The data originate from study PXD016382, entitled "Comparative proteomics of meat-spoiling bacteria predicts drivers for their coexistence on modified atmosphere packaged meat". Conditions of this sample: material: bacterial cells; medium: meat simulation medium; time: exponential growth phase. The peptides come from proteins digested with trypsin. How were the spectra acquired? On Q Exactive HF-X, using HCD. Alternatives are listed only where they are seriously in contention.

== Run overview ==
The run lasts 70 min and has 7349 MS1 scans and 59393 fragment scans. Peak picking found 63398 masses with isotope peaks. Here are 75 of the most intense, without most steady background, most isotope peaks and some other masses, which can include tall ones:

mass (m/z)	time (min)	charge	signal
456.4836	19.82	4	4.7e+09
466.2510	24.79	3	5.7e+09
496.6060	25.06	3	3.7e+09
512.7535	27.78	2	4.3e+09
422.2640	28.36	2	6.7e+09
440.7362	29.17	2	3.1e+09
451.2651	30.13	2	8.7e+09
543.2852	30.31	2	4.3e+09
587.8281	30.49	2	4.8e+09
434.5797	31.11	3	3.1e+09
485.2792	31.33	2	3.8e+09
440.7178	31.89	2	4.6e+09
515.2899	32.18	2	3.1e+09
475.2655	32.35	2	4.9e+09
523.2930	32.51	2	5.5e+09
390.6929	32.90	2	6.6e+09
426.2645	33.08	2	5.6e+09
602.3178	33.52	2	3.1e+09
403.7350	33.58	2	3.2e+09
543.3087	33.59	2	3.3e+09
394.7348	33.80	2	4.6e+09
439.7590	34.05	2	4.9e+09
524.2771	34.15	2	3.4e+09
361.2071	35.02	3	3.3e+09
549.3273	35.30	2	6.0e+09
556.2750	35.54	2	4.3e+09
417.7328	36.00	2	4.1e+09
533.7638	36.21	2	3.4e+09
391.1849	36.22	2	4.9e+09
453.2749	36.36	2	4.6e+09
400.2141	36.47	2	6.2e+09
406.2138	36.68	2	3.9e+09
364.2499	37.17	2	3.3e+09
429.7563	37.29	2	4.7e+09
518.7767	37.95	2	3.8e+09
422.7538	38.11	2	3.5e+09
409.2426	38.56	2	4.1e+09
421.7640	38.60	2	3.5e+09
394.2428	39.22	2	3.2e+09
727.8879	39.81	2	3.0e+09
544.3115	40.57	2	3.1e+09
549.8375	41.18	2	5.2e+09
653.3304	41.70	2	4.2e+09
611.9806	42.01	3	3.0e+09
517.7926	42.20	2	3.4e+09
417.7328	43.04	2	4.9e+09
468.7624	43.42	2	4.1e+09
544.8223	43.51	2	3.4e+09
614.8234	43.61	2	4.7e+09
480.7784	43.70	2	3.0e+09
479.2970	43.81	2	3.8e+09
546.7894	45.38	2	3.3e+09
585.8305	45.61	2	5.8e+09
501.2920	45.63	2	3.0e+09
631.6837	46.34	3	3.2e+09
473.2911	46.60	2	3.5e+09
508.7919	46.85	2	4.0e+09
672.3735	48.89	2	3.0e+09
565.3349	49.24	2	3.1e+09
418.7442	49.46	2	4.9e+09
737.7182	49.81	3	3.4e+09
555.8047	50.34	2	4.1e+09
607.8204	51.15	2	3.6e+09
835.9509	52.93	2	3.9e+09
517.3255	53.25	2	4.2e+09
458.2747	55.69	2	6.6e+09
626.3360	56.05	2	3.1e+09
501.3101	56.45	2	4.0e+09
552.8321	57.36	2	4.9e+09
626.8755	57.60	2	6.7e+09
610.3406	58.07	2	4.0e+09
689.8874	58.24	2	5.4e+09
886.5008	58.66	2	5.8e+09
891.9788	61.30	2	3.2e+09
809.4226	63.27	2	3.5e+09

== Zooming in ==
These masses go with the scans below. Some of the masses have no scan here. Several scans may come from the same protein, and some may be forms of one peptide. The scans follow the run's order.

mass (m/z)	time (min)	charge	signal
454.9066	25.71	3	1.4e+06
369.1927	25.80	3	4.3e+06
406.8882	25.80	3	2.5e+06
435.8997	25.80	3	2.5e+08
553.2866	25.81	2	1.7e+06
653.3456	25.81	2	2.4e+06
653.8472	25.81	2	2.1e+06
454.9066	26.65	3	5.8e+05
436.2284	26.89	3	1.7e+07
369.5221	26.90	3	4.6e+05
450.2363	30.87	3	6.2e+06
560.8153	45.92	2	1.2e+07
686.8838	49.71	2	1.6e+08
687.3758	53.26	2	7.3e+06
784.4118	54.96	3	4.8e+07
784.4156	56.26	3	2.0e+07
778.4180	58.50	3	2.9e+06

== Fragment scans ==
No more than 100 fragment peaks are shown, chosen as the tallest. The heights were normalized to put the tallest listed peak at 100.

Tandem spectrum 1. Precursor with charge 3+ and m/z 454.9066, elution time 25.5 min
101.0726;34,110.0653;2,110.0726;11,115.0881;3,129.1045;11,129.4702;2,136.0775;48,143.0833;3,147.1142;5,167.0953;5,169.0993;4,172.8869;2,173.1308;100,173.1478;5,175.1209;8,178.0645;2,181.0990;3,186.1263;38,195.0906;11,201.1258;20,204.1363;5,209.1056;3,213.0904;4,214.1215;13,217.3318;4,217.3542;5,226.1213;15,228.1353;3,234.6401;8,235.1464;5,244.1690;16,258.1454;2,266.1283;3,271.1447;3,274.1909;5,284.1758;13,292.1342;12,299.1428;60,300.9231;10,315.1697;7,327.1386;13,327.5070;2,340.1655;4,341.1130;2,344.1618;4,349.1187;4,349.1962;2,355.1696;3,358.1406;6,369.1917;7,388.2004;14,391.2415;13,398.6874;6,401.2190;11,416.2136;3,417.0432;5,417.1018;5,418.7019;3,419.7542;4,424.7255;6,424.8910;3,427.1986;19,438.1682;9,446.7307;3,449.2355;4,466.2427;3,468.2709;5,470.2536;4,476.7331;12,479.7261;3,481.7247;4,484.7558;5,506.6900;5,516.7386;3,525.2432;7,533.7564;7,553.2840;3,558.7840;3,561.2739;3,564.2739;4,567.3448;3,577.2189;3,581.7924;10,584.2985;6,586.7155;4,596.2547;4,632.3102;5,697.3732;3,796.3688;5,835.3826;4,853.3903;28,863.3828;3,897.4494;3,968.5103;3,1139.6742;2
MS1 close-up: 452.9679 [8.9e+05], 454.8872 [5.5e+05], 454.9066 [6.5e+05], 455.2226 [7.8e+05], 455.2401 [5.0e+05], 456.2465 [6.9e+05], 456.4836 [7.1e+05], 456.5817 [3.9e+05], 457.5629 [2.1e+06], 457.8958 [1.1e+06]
Annotated peaks: y1 = 175.1209, y2 = 274.1909, y3 = 468.2709, y3++ = 234.6401, y4 = 567.3448, y4++ = 284.1758, y7++ = 449.2355, y8 = 968.5103, y8++ = 484.7558, y9++ = 553.2840, y9+++ = 369.1917, y10++ = 581.7924, y10+++ = 388.2004, b2 = 201.1258, b3 = 258.1454, b5 = 466.2427, b8 = 796.3688, b8++ = 398.6874, a2 = 173.1308, int(GHA) = 266.1283, imm H = 110.0726
Interpretation: SIGHANTDVH(+57.02)VR, 0.75

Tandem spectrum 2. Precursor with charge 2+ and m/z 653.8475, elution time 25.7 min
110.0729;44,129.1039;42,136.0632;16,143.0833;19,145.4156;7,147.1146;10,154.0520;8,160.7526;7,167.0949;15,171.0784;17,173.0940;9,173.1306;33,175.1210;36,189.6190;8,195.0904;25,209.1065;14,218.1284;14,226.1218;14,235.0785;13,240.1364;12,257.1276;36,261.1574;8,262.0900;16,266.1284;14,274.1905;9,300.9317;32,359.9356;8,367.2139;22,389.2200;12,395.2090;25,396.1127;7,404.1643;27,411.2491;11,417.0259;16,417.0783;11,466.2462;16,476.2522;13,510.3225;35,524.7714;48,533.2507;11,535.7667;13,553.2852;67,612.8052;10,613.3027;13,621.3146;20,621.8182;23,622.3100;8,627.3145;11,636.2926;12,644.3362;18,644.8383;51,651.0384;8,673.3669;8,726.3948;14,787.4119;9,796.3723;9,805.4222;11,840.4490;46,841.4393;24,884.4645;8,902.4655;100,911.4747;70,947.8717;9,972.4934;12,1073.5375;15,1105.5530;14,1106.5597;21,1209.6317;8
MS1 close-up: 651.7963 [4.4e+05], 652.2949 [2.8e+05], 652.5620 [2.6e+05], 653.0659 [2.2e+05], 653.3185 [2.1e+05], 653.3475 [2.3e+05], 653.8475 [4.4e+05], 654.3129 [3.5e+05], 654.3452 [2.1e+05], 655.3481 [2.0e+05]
Annotated peaks: y1 = 175.1210, y2 = 274.1905, y3 = 411.2491, y4 = 510.3225, y6 = 726.3948, y7 = 840.4490, y8 = 911.4747, y9++ = 524.7714, y10 = 1105.5530, y10++ = 553.2852, b4 = 395.2090, b5 = 466.2462, b8 = 796.3723, b3-H2O = 240.1364, a2 = 173.1306, a4 = 367.2139, prec-H2O++ = 644.3362, prec-NH3++ = 644.8383, int(GHA) = 266.1284, imm H = 110.0729, y10 isotope = 1106.5597
Interpretation: SIGHANTDVHVR picked at isotope +1, 0.99

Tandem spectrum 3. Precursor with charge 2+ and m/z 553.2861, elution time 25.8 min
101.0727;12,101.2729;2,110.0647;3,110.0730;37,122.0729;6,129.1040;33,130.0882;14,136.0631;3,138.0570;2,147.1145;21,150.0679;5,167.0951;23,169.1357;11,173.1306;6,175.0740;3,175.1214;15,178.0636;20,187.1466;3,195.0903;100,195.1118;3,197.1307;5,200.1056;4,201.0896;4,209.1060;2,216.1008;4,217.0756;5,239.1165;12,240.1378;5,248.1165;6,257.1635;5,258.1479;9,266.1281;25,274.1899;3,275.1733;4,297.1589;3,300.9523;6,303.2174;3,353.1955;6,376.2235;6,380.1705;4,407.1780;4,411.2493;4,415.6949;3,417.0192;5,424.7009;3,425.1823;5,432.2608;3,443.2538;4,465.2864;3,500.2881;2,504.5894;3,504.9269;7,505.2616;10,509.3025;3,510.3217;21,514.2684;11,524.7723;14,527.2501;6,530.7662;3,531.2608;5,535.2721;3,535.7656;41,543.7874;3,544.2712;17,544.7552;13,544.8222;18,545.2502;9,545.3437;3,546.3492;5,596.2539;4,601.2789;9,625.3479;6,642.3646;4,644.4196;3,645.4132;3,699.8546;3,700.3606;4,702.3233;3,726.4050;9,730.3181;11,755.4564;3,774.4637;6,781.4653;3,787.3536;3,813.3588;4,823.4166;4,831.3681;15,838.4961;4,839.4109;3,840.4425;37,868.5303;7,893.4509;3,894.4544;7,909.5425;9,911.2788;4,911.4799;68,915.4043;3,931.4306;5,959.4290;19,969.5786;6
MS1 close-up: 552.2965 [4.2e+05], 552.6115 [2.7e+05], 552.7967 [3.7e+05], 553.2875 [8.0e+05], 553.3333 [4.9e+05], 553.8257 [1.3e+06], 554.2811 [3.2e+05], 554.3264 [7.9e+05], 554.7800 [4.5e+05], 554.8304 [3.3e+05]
Annotated peaks: y1 = 175.1214, y2 = 274.1899, y3 = 411.2493, y4 = 510.3217, y5 = 625.3479, y6 = 726.4050, y7 = 840.4425, y8 = 911.4799, y9++ = 524.7723, b2 = 195.0903, b3 = 266.1281, b4 = 380.1705, b6 = 596.2539, y2-NH3 = 257.1635, y7-NH3 = 823.4166, y8-NH3 = 894.4544, b3-H2O = 248.1165, a2 = 167.0951, prec-H2O++ = 544.2712, int(HA) = 209.1060, int(NT) = 216.1008, imm H = 110.0730
Interpretation: GHANTDVHVR, 0.99

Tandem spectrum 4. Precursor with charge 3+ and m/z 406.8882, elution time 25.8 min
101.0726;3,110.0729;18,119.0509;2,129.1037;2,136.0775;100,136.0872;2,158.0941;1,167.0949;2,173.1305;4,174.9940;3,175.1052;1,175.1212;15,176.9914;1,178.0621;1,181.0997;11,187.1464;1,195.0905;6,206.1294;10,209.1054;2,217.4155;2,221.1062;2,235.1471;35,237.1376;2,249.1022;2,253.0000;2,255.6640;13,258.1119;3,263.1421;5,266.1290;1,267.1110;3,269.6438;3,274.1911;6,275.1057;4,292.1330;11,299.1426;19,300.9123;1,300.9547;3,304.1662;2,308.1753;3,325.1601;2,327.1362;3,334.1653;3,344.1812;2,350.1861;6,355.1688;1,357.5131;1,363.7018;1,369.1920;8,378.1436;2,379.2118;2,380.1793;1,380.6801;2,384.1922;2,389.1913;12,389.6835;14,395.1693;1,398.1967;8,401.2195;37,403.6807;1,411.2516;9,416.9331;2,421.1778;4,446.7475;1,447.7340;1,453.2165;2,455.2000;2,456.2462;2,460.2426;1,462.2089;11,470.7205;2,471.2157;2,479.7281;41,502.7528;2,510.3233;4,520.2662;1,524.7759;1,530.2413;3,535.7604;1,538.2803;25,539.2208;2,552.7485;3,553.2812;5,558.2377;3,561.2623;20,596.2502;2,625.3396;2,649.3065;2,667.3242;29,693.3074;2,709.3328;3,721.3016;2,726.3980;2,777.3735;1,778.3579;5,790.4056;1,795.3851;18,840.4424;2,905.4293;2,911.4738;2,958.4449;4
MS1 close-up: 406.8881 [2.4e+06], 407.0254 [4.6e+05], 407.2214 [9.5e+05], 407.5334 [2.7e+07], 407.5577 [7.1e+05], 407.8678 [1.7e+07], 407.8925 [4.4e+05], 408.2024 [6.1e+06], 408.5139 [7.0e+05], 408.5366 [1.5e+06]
Against scan 3, the neutral mass is about 113.09 Da heavier. The two peak together, so the shorter may have broken off the longer in the ion source. Recurring here: scan 3's y2, y3, y4, y5, y6, y7, y8 and y9++. Moved by the same mass: scan 3's b2 to 308.1753 (b3 here), b3 to 379.2118 (b4 here), b6 to 709.3328 (b7 here).
Annotated peaks: y1 = 175.1212, y2 = 274.1911, y3 = 411.2516, y3++ = 206.1294, y4 = 510.3233, y4++ = 255.6640, y5 = 625.3396, y6 = 726.3980, y6++ = 363.7018, y7 = 840.4424, y8 = 911.4738, y8++ = 456.2462, y9++ = 524.7759, y9+++ = 350.1861, y10++ = 553.2812, y10+++ = 369.1920, b3 = 308.1753, b4 = 379.2118, b7 = 709.3328, b7++ = 355.1688, y1-NH3 = 158.0941, y8-NH3++ = 447.7340, b8-H2O = 790.4056, prec-NH3+++ = 401.2195, imm H = 110.0729
Interpretation: IGHANTDVHVR, 0.99

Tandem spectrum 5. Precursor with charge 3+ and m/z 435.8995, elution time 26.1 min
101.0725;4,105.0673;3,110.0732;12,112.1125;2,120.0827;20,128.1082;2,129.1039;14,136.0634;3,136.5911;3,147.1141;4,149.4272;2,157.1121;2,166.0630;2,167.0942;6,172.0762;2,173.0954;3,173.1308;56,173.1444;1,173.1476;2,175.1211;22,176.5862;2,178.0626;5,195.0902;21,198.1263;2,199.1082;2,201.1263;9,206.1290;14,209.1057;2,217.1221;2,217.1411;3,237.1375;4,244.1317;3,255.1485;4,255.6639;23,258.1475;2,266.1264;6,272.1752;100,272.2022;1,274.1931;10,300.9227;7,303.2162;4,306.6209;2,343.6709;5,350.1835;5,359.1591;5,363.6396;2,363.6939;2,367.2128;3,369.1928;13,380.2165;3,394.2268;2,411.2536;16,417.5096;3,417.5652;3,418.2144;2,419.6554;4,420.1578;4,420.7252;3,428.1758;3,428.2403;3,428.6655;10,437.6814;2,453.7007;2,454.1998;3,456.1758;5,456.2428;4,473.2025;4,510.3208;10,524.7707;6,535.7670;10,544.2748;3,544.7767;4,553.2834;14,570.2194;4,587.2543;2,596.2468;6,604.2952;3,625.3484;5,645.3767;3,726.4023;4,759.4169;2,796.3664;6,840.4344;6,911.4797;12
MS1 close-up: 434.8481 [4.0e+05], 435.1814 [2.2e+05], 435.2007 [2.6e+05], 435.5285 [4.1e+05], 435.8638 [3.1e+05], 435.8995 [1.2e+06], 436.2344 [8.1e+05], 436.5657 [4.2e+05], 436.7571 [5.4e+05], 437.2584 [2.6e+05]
Relative to scan 4, the neutral mass is about 87.03 Da heavier. The two peak together, so the shorter may have broken off the longer in the ion source. Shared peaks include that scan's y6, y7, y8, y8++, y9++, y9+++, y10++ and y10+++. Shifted by that mass: that scan's b7 to 796.3664 (b8 here).
Annotated peaks: y1 = 175.1211, y2 = 274.1931, y3 = 411.2536, y3++ = 206.1290, y4 = 510.3208, y4++ = 255.6639, y5 = 625.3484, y6 = 726.4023, y7 = 840.4344, y7++ = 420.7252, y8 = 911.4797, y8++ = 456.2428, y9++ = 524.7707, y9+++ = 350.1835, y10++ = 553.2834, y10+++ = 369.1928, b2 = 201.1263, b3 = 258.1475, b8 = 796.3664, y3-NH3 = 394.2268, y10-H2O++ = 544.2748, y10-NH3++ = 544.7767, a2 = 173.1308, int(GHA) = 266.1264, imm H = 110.0732
Interpretation: SIGHANTDVHVR, 0.99

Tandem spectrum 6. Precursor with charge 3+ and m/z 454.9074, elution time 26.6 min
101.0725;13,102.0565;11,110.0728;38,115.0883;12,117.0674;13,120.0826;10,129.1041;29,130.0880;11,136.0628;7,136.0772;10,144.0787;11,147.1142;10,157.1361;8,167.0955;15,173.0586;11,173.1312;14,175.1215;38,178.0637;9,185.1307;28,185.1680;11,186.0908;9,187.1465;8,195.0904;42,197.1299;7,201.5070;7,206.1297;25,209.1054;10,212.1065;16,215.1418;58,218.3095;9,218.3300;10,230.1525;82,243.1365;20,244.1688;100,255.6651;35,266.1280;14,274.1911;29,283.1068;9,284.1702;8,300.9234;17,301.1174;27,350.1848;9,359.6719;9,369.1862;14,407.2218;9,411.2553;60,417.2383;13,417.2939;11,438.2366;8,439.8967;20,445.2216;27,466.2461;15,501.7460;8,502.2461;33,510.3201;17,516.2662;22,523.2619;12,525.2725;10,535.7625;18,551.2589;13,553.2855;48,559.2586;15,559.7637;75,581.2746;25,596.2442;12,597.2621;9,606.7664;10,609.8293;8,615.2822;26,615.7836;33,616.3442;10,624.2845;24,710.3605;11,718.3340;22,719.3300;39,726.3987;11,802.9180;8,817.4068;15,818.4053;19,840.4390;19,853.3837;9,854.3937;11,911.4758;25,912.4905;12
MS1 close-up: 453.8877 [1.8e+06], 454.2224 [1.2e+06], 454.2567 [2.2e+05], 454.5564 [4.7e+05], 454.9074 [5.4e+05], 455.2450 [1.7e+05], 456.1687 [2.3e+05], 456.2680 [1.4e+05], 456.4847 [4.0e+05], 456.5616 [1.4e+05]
Relative to scan 5, the neutral mass is about 57.02 Da heavier. The peaks in common include that scan's y3++, y4, y4++, y6, y7, y8, y9+++ and y10++. Shifted by that mass: that scan's b8 to 853.3837.
Annotated peaks: y1 = 175.1215, y2 = 274.1911, y3 = 411.2553, y3++ = 206.1297, y4 = 510.3201, y4++ = 255.6651, y6 = 726.3987, y7 = 840.4390, y8 = 911.4758, y9+++ = 350.1848, y10++ = 553.2855, y11++ = 609.8293, b5 = 523.2619, b8 = 853.3837, y9-NH3++ = 516.2662, a1 = 117.0674, a2 = 230.1525, int(GHA) = 266.1280, imm H = 110.0728
Interpretation: (+57.02)-SIGHANTDVHVR, 0.70

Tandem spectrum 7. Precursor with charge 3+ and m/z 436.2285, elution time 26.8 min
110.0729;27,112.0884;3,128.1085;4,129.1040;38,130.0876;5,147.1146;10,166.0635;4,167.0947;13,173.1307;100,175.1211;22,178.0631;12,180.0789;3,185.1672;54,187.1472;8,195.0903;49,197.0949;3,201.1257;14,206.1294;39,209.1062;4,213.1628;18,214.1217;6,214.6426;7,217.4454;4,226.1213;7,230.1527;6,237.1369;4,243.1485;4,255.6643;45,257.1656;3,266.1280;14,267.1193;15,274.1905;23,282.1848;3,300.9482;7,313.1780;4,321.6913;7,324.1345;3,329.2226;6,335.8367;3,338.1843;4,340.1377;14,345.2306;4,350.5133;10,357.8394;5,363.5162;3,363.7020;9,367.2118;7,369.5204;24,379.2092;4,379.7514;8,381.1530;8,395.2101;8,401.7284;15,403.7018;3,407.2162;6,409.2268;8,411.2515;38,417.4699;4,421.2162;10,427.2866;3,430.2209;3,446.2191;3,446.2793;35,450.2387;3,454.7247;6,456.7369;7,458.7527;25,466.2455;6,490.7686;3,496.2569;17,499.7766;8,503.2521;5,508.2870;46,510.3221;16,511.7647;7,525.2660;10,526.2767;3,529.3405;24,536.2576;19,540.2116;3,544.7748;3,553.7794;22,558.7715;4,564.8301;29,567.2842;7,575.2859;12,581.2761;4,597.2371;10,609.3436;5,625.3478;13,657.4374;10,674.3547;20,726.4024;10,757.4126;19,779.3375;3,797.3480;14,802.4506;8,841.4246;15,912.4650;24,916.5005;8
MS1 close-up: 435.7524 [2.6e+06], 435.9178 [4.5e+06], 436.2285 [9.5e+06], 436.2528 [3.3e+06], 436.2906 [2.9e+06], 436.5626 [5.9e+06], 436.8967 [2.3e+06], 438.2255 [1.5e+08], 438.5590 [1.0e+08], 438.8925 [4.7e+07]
Annotated peaks: y1 = 175.1211, y2 = 274.1905, y3 = 411.2515, y3++ = 206.1294, y4 = 510.3221, y4++ = 255.6643, y5 = 625.3478, y5++ = 313.1780, y6 = 726.4024, y6++ = 363.7020, y7 = 841.4246, y7++ = 421.2162, y8 = 912.4650, y8++ = 456.7369, y9++ = 525.2660, y9+++ = 350.5133, y10++ = 553.7794, y10+++ = 369.5204, y11+++ = 407.2162, b2 = 201.1257, b4 = 395.2101, b5 = 466.2455, b6 = 581.2761, b8 = 797.3480, y2-NH3 = 257.1656, y10-H2O++ = 544.7748, b8-H2O = 779.3375, a2 = 173.1307, a3 = 230.1527, a4 = 367.2118, prec-H2O+++ = 430.2209, int(GHA) = 266.1280, int(HAD) = 324.1345, imm H = 110.0729, imm R-NH3 = 112.0884
Interpretation: SIGHADTDVHVR, 0.99

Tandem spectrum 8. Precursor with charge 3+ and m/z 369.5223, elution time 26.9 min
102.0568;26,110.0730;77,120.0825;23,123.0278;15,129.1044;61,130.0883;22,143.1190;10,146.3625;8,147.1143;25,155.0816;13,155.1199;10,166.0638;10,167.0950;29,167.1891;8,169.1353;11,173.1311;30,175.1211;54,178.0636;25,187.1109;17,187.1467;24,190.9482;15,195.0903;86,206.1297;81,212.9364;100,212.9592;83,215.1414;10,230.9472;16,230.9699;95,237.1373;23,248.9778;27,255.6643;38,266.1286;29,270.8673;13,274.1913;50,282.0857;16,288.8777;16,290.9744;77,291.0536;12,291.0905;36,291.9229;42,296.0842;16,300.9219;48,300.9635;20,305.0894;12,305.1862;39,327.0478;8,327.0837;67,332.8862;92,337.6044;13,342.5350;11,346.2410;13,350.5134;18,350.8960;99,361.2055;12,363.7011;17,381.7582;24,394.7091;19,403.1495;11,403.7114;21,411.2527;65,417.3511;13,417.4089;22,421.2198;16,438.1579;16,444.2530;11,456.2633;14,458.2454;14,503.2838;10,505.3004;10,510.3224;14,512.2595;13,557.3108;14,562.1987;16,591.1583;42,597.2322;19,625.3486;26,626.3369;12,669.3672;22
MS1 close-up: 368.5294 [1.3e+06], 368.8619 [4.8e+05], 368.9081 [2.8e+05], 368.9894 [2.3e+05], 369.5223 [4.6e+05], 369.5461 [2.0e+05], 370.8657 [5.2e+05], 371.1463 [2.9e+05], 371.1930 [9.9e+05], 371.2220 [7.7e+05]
Against scan 7, this peptide measures about 200.12 Da lighter. The two peak together, so the shorter may have broken off the longer in the ion source. Shared peaks include scan 7's y3, y3++, y4, y4++, y5, y6++, y7++ and y9+++. Moved by the same mass: scan 7's b4 to 195.0903 (b2 here), b5 to 266.1286 (b3 here), b8 to 597.2322 (b6 here).
Annotated peaks: y1 = 175.1211, y2 = 274.1913, y3 = 411.2527, y3++ = 206.1297, y4 = 510.3224, y4++ = 255.6643, y5 = 625.3486, y6++ = 363.7011, y7++ = 421.2198, y9+++ = 350.5134, b2 = 195.0903, b3 = 266.1286, b6 = 597.2322, a2 = 167.0950, int(ADTD) = 403.1495, imm H = 110.0730
Interpretation: GHADTDVHVR, 0.99

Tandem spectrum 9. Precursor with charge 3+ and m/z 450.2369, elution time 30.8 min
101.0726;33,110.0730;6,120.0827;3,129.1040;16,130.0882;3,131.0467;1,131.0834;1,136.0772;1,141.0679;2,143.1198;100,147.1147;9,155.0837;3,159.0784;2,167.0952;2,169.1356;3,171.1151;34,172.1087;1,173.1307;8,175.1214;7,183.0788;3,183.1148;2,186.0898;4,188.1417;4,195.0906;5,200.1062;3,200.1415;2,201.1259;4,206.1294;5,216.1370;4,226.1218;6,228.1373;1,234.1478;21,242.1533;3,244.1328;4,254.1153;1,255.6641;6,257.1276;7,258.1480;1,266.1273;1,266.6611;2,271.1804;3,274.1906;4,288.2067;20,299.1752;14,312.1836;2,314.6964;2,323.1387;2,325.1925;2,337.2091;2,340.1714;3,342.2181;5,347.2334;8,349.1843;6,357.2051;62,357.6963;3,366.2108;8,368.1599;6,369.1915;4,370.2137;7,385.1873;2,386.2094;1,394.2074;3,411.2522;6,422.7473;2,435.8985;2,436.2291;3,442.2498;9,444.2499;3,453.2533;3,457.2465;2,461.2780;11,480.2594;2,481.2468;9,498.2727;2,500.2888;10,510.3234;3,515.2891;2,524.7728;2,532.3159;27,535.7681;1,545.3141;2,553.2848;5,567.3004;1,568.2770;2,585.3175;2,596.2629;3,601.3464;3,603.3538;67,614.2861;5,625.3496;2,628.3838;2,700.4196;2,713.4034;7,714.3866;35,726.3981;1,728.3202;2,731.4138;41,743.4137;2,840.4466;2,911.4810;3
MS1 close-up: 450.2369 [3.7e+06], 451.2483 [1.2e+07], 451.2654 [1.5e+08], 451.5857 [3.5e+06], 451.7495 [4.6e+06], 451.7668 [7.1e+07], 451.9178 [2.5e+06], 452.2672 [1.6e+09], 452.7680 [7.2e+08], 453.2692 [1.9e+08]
Annotated peaks: y1 = 175.1214, y2 = 274.1906, y3 = 411.2522, y3++ = 206.1294, y4 = 510.3234, y4++ = 255.6641, y5 = 625.3496, y6 = 726.3981, y7 = 840.4466, y8 = 911.4810, y9++ = 524.7728, y10++ = 553.2848, y10+++ = 369.1915, b1 = 131.0467, b2 = 244.1328, b2-H2O = 226.1218, a2 = 216.1370, imm H = 110.0730
Interpretation: (+43.01)-SIGHANTDVHVR, 0.35

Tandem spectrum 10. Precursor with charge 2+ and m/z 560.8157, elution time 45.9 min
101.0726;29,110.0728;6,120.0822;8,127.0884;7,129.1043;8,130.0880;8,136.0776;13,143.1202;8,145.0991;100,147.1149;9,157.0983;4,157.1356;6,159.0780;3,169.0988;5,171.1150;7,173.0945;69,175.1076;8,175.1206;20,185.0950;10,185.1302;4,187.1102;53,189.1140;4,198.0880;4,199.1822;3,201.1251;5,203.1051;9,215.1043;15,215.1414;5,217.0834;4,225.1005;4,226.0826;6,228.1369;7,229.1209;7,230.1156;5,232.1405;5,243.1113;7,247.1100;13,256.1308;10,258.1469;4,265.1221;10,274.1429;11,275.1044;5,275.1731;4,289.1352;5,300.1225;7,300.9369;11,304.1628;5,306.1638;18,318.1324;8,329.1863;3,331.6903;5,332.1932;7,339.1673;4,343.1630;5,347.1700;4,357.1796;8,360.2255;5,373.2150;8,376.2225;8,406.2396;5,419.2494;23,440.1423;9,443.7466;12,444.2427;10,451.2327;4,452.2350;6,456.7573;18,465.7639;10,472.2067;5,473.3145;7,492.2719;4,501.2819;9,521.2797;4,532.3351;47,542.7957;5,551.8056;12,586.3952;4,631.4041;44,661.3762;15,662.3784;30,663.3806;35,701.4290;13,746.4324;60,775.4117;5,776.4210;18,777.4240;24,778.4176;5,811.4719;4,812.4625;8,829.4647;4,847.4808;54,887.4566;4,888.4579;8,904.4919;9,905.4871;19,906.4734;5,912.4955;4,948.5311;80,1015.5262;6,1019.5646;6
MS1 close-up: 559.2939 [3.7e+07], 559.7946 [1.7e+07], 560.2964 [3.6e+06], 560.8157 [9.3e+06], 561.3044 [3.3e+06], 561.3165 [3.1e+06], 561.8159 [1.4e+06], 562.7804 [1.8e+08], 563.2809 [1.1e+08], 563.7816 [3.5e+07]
Annotated peaks: y1 = 175.1206, y2 = 306.1638, y3 = 419.2494, y4 = 532.3351, y5 = 631.4041, y6 = 746.4324, y7 = 847.4808, y8 = 948.5311, y9 = 1019.5646, b2 = 173.0945, b3 = 274.1429, y2-NH3 = 289.1352, y7-H2O = 829.4647, y8-H2O++ = 465.7639, y9-H2O++ = 501.2819, b3-H2O = 256.1308, b4-H2O = 357.1796, b5-H2O = 472.2067, a2 = 145.0991, prec-H2O++ = 551.8056, int(TT-H2O) = 185.0950, int(DV-CO) = 187.1102, int(TT) = 203.1051, int(DV) = 215.1043, int(TD) = 217.0834, int(TTD-H2O) = 300.1225, int(TTD) = 318.1324
Interpretation: TATTDVLIMR, 0.99

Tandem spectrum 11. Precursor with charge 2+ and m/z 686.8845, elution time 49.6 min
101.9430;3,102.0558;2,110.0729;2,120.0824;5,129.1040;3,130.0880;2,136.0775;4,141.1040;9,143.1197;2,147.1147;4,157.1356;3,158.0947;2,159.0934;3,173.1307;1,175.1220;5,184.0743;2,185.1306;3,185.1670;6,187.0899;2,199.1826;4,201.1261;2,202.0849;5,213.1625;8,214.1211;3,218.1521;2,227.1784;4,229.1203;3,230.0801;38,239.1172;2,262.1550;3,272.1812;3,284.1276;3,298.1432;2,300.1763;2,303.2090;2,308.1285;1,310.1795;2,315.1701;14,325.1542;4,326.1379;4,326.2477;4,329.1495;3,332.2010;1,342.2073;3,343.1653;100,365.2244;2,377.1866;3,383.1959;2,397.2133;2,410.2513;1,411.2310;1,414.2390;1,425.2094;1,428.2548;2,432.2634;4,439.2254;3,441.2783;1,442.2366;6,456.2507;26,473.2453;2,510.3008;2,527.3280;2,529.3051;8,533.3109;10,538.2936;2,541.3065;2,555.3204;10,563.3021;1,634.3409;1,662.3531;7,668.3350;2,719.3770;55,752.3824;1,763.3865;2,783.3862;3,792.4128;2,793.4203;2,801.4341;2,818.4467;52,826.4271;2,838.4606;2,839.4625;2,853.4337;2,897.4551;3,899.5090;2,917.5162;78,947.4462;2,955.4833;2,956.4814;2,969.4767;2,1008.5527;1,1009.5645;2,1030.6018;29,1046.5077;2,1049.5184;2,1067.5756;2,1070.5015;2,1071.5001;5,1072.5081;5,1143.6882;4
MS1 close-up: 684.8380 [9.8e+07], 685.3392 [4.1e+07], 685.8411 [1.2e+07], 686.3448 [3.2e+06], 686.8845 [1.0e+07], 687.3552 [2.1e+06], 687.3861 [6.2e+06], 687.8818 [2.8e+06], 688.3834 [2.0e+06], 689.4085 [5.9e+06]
Annotated peaks: y1 = 175.1220, y2 = 262.1550, y4 = 432.2634, y5 = 533.3109, y6 = 662.3531, y7 = 719.3770, y8 = 818.4467, y9 = 917.5162, y10 = 1030.6018, y11 = 1143.6882, b2 = 230.0801, b3 = 343.1653, b4 = 456.2507, b5 = 555.3204, y1-NH3 = 158.0947, y9-H2O = 899.5090, b3-H2O = 325.1542, b3-NH3 = 326.1379, b4-NH3 = 439.2254, b5-NH3 = 538.2936, a2 = 202.0849, a3 = 315.1701, a4 = 428.2548, a5 = 527.3280, int(LS-CO) = 173.1307, int(IV-CO) = 185.1670, int(LI-CO) = 199.1826, int(LS) = 201.1261, int(IV) = 213.1625, int(LI) = 227.1784, int(DL) = 229.1203, int(LIV) = 326.2477, int(DLI) = 342.2073, int(DLIV) = 441.2783, imm E = 102.0558
Interpretation: NDLIVVGETGLSR, 0.99

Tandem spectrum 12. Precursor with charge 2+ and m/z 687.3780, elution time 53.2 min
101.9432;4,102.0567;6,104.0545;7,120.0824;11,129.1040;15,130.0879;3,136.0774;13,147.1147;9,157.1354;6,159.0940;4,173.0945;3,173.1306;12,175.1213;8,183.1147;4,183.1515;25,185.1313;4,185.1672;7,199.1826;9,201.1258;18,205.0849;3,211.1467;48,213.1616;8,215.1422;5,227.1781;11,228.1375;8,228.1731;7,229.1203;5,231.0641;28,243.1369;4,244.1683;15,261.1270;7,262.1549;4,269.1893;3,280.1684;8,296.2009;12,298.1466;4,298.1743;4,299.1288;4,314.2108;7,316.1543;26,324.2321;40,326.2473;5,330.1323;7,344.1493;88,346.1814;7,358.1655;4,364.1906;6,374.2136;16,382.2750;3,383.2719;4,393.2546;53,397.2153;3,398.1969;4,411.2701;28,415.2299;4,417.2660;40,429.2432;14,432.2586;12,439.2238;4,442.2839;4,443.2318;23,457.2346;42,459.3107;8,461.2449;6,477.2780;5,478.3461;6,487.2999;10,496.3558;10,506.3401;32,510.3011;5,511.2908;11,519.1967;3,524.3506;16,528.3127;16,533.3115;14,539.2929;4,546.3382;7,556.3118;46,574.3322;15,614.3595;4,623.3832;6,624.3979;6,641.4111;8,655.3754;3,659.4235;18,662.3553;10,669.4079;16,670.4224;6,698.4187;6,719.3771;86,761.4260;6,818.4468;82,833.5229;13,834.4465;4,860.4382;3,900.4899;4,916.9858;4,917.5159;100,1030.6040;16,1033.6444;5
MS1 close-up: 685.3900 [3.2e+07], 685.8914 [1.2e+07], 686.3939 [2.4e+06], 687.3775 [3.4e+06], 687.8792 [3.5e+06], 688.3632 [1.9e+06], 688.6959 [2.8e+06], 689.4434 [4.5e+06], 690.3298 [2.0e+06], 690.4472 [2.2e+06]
Compared with scan 11, the neutral mass is about 0.99 Da heavier. Shared peaks include scan 11's y2, y4, y5, y6, y7, y8, y9 and y10. Shifted by that mass: that scan's b2 to 231.0641, b3 to 344.1493, b4 to 457.2346.
Annotated peaks: y1 = 175.1213, y2 = 262.1549, y4 = 432.2586, y5 = 533.3115, y6 = 662.3553, y7 = 719.3771, y8 = 818.4468, y9 = 917.5159, y10 = 1030.6040, b2 = 231.0641, b3 = 344.1493, b4 = 457.2346, b6 = 655.3754, y9-NH3 = 900.4899, b4-H2O = 439.2238, a3 = 316.1543, a4 = 429.2432, int(LIV) = 326.2473, imm E = 102.0567
Interpretation: N(+0.98)DLIVVGETGLSR, 0.99

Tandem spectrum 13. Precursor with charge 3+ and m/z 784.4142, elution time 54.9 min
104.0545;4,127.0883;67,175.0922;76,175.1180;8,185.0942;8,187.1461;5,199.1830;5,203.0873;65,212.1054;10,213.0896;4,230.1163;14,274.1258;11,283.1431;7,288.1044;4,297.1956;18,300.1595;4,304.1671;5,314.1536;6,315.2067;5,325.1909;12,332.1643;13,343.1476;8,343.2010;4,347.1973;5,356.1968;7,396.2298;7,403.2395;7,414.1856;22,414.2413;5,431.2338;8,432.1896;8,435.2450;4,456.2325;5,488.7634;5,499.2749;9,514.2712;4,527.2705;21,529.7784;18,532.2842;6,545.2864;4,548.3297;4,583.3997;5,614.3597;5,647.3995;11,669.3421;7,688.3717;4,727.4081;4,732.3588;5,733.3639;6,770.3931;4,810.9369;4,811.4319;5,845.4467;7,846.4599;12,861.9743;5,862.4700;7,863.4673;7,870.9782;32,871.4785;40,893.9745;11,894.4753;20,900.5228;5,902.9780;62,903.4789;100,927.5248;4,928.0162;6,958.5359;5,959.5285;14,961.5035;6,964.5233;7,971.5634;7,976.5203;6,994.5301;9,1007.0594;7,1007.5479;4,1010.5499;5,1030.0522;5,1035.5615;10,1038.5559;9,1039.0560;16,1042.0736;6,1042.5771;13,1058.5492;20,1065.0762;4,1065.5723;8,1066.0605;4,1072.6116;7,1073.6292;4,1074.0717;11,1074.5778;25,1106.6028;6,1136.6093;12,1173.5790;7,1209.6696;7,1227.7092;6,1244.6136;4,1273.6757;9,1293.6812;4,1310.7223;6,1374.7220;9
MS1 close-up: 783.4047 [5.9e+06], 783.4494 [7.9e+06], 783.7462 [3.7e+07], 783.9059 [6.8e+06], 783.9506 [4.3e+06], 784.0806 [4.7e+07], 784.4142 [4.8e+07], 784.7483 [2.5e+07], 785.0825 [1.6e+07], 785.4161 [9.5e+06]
Annotated peaks: y1 = 175.1180, y3 = 435.2450, y4 = 548.3297, y5 = 647.3995, y7 = 863.4673, y8 = 964.5233, y9 = 1035.5615, y10 = 1136.6093, y11 = 1273.6757, y12 = 1374.7220, y14++ = 810.9369, y16++ = 902.9780, y17++ = 959.5285, y19++ = 1038.5559, y20++ = 1074.0717, b2 = 203.0873, b3 = 274.1258, b6 = 545.2864, y5-CH4SO = 583.3997, y8-CH4SO = 900.5228, y9-CH4SO = 971.5634, y10-CH4SO = 1072.6116, y11-CH4SO = 1209.6696, y12-CH4SO = 1310.7223, y15-H2O++ = 845.4467, y16-CH4SO++ = 870.9782, y16-H2O++ = 893.9745, y17-CH4SO++ = 927.5248, y19-NH3++ = 1030.0522, y20-CH4SO++ = 1042.0736, y20-H2O++ = 1065.0762, y20-NH3++ = 1065.5723, b5-H2O = 414.1856, b6-H2O = 527.2705, b11-H2O = 1058.5492, a2 = 175.0922, int(AGT-H2O) = 212.1054, int(AGT) = 230.1163, int(PSF-H2O) = 314.1536, int(PSF) = 332.1643, int(AGTI) = 343.2010, int(PSFV) = 431.2338, int(PSFVT) = 532.2842, int(PSFVTH) = 669.3421, imm M = 104.0545, y14++ isotope = 811.4319, y16-CH4SO++ isotope = 871.4785, y16-H2O++ isotope = 894.4753, y16++ isotope = 903.4789, y19++ isotope = 1039.0560, y20-CH4SO++ isotope = 1042.5771, y20++ isotope = 1074.5778
Interpretation: AMAGTIPSFVTHTATTDVLIM(+15.99)R picked at isotope +2, 0.99

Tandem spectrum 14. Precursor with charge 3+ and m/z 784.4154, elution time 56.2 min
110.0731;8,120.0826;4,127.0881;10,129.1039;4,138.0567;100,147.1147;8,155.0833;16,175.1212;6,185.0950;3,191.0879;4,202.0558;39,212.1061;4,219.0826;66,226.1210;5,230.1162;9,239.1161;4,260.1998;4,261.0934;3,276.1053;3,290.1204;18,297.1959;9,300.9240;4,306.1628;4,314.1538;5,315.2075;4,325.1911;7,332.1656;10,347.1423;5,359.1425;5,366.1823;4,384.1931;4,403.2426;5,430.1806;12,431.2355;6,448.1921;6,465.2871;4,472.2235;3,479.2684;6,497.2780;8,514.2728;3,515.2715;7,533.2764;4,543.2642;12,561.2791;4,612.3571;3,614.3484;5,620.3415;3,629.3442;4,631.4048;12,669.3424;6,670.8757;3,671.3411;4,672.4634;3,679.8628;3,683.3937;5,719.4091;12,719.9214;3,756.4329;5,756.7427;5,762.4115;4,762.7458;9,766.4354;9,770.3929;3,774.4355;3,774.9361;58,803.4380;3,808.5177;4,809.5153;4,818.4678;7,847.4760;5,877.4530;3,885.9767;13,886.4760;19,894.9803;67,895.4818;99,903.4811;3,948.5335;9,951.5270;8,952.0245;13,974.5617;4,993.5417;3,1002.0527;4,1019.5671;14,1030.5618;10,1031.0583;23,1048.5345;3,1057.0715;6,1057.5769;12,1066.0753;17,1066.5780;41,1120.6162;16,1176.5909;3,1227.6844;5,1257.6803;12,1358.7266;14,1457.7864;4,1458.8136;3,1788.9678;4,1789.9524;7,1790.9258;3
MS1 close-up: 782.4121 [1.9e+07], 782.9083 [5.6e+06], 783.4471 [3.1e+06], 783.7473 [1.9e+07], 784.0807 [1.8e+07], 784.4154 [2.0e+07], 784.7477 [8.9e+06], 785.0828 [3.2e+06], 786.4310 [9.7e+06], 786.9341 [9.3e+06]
Annotated peaks: y1 = 175.1212, y2 = 306.1628, y5 = 631.4048, y7 = 847.4760, y8 = 948.5335, y9 = 1019.5671, y10 = 1120.6162, y11 = 1257.6803, y11++ = 629.3442, y12 = 1358.7266, y12++ = 679.8628, y13 = 1457.7864, y16 = 1788.9678, y16++ = 894.9803, y17++ = 951.5270, y18++ = 1002.0527, y19++ = 1030.5618, y20++ = 1066.0753, b2 = 219.0826, b3 = 290.1204, b4 = 347.1423, b5 = 448.1921, b6 = 561.2791, y11-H2O++ = 620.3415, y16-H2O++ = 885.9767, y16-NH3++ = 886.4760, y18-NH3++ = 993.5417, y20-H2O++ = 1057.0715, y20-NH3++ = 1057.5769, b2-CH4SO = 155.0833, b3-CH4SO = 226.1210, b5-CH4SO = 384.1931, b5-H2O = 430.1806, b6-CH4SO = 497.2780, b6-H2O = 543.2642, a2 = 191.0879, prec-CH4SO+++ = 762.4115, int(AGT-H2O) = 212.1061, int(AGT) = 230.1162, int(M(+15.99)AG) = 276.1053, int(PSF-H2O) = 314.1538, int(PSF) = 332.1656, int(PSFV) = 431.2355, int(PSFVTH) = 669.3424, imm H = 110.0731, imm F = 120.0826, prec-CH4SO+++ isotope = 762.7458, y16++ isotope = 895.4818, y17++ isotope = 952.0245, y19++ isotope = 1031.0583, y20++ isotope = 1066.5780
Interpretation: AM(+15.99)AGTIPSFVTHTATTDVLIMR picked at isotope +2, 0.99

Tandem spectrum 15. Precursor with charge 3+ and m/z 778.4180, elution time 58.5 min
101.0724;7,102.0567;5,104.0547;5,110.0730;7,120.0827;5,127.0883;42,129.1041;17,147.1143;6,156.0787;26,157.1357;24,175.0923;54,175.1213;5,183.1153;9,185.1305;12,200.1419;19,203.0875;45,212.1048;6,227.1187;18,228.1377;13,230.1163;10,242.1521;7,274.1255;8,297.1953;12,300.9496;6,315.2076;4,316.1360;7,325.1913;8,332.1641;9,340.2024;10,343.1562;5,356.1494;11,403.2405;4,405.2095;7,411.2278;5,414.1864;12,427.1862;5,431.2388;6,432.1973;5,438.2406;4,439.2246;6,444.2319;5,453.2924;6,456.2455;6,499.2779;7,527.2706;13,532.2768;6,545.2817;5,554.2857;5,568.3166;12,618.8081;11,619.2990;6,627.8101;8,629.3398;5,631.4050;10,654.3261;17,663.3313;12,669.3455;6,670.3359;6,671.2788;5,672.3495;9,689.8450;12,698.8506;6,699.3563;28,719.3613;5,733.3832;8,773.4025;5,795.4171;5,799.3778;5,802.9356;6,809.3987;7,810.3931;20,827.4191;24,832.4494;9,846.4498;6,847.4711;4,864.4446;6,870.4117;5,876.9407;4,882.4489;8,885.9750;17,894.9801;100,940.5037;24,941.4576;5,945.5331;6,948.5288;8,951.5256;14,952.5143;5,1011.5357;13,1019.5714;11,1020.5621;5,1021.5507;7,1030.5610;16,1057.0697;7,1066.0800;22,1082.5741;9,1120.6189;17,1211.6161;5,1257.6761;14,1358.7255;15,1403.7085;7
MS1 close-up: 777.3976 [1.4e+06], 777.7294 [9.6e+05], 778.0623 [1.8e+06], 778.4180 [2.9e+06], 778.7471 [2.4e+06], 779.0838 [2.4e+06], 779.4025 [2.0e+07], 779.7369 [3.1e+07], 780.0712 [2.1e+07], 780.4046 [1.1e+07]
Against scan 10, the neutral mass is about 1212.62 Da heavier. Shared peaks include scan 10's y1, y5, y8 and y9.
Annotated peaks: y1 = 175.1213, y5 = 631.4050, y8 = 948.5288, y9 = 1019.5714, y10 = 1120.6189, y11 = 1257.6761, y11++ = 629.3398, y12 = 1358.7255, y14++ = 802.9356, y15++ = 846.4498, y16++ = 894.9801, y17++ = 951.5256, y19++ = 1030.5610, y20++ = 1066.0800, b2 = 203.0875, b3 = 274.1255, b5 = 432.1973, b6 = 545.2817, y16-H2O++ = 885.9750, y19-H2O++ = 1021.5507, y20-H2O++ = 1057.0697, b5-H2O = 414.1864, b6-H2O = 527.2706, a2 = 175.0923, int(AGT-H2O) = 212.1048, int(AGT) = 230.1163, int(PSF) = 332.1641, int(PSFVTH) = 669.3455, imm M = 104.0547, imm H = 110.0730, imm F = 120.0827
Interpretation: AMAGTIPSFVTHTATTDVLIMR, 0.99

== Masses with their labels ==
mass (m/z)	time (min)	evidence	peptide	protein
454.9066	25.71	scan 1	SIGHANTDVH(+57.02)VR (uncertain)	Universal stress protein (A0A9Q3SWN6), if the peptide is right
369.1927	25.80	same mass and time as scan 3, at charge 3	GHANTDVHVR	Universal stress protein (A0A9Q3SWN6)
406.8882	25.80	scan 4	IGHANTDVHVR	Universal stress protein (A0A9Q3SWN6)
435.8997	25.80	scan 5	SIGHANTDVHVR	Universal stress protein (A0A9Q3SWN6)
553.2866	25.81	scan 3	GHANTDVHVR	Universal stress protein (A0A9Q3SWN6)
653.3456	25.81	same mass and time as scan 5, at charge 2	SIGHANTDVHVR	Universal stress protein (A0A9Q3SWN6)
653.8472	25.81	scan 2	SIGHANTDVHVR picked at isotope +1	Universal stress protein (A0A9Q3SWN6)
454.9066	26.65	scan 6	(+57.02)-SIGHANTDVHVR (uncertain)	Universal stress protein (A0A9Q3SWN6), if the peptide is right
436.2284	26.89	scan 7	SIGHADTDVHVR	Universal stress protein (A0A9Q3SWN6) (or a close relative)
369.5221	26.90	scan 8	GHADTDVHVR	Universal stress protein (A0A9Q3SWN6) (or a close relative)
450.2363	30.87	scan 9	(+43.01)-SIGHANTDVHVR (only a guess)	Universal stress protein (A0A9Q3SWN6), if the peptide is right
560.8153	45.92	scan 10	TATTDVLIMR	Universal stress protein (A0A9Q3SWN6)
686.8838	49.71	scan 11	NDLIVVGETGLSR	Universal stress protein (A0A9Q3SWN6)
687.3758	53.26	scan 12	N(+0.98)DLIVVGETGLSR	Universal stress protein (A0A9Q3SWN6)
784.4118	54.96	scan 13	AMAGTIPSFVTHTATTDVLIM(+15.99)R picked at isotope +2	Universal stress protein (A0A9Q3SWN6)
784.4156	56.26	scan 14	AM(+15.99)AGTIPSFVTHTATTDVLIMR picked at isotope +2	Universal stress protein (A0A9Q3SWN6)
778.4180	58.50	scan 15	AMAGTIPSFVTHTATTDVLIMR	Universal stress protein (A0A9Q3SWN6)

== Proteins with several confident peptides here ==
- Scans 2, 3, 4, 5, 7, 8, 10, 11, 12, 13, 14 and 15: 8 peptides of Universal stress protein (KIJ12_08335, A0A9Q3SWN6). These scans cover residues 75-86, 104-116 and 120-141 of its 145 residues. 2 of the peptides could also come from a close relative. Scans 1, 6 and 9 may belong here too.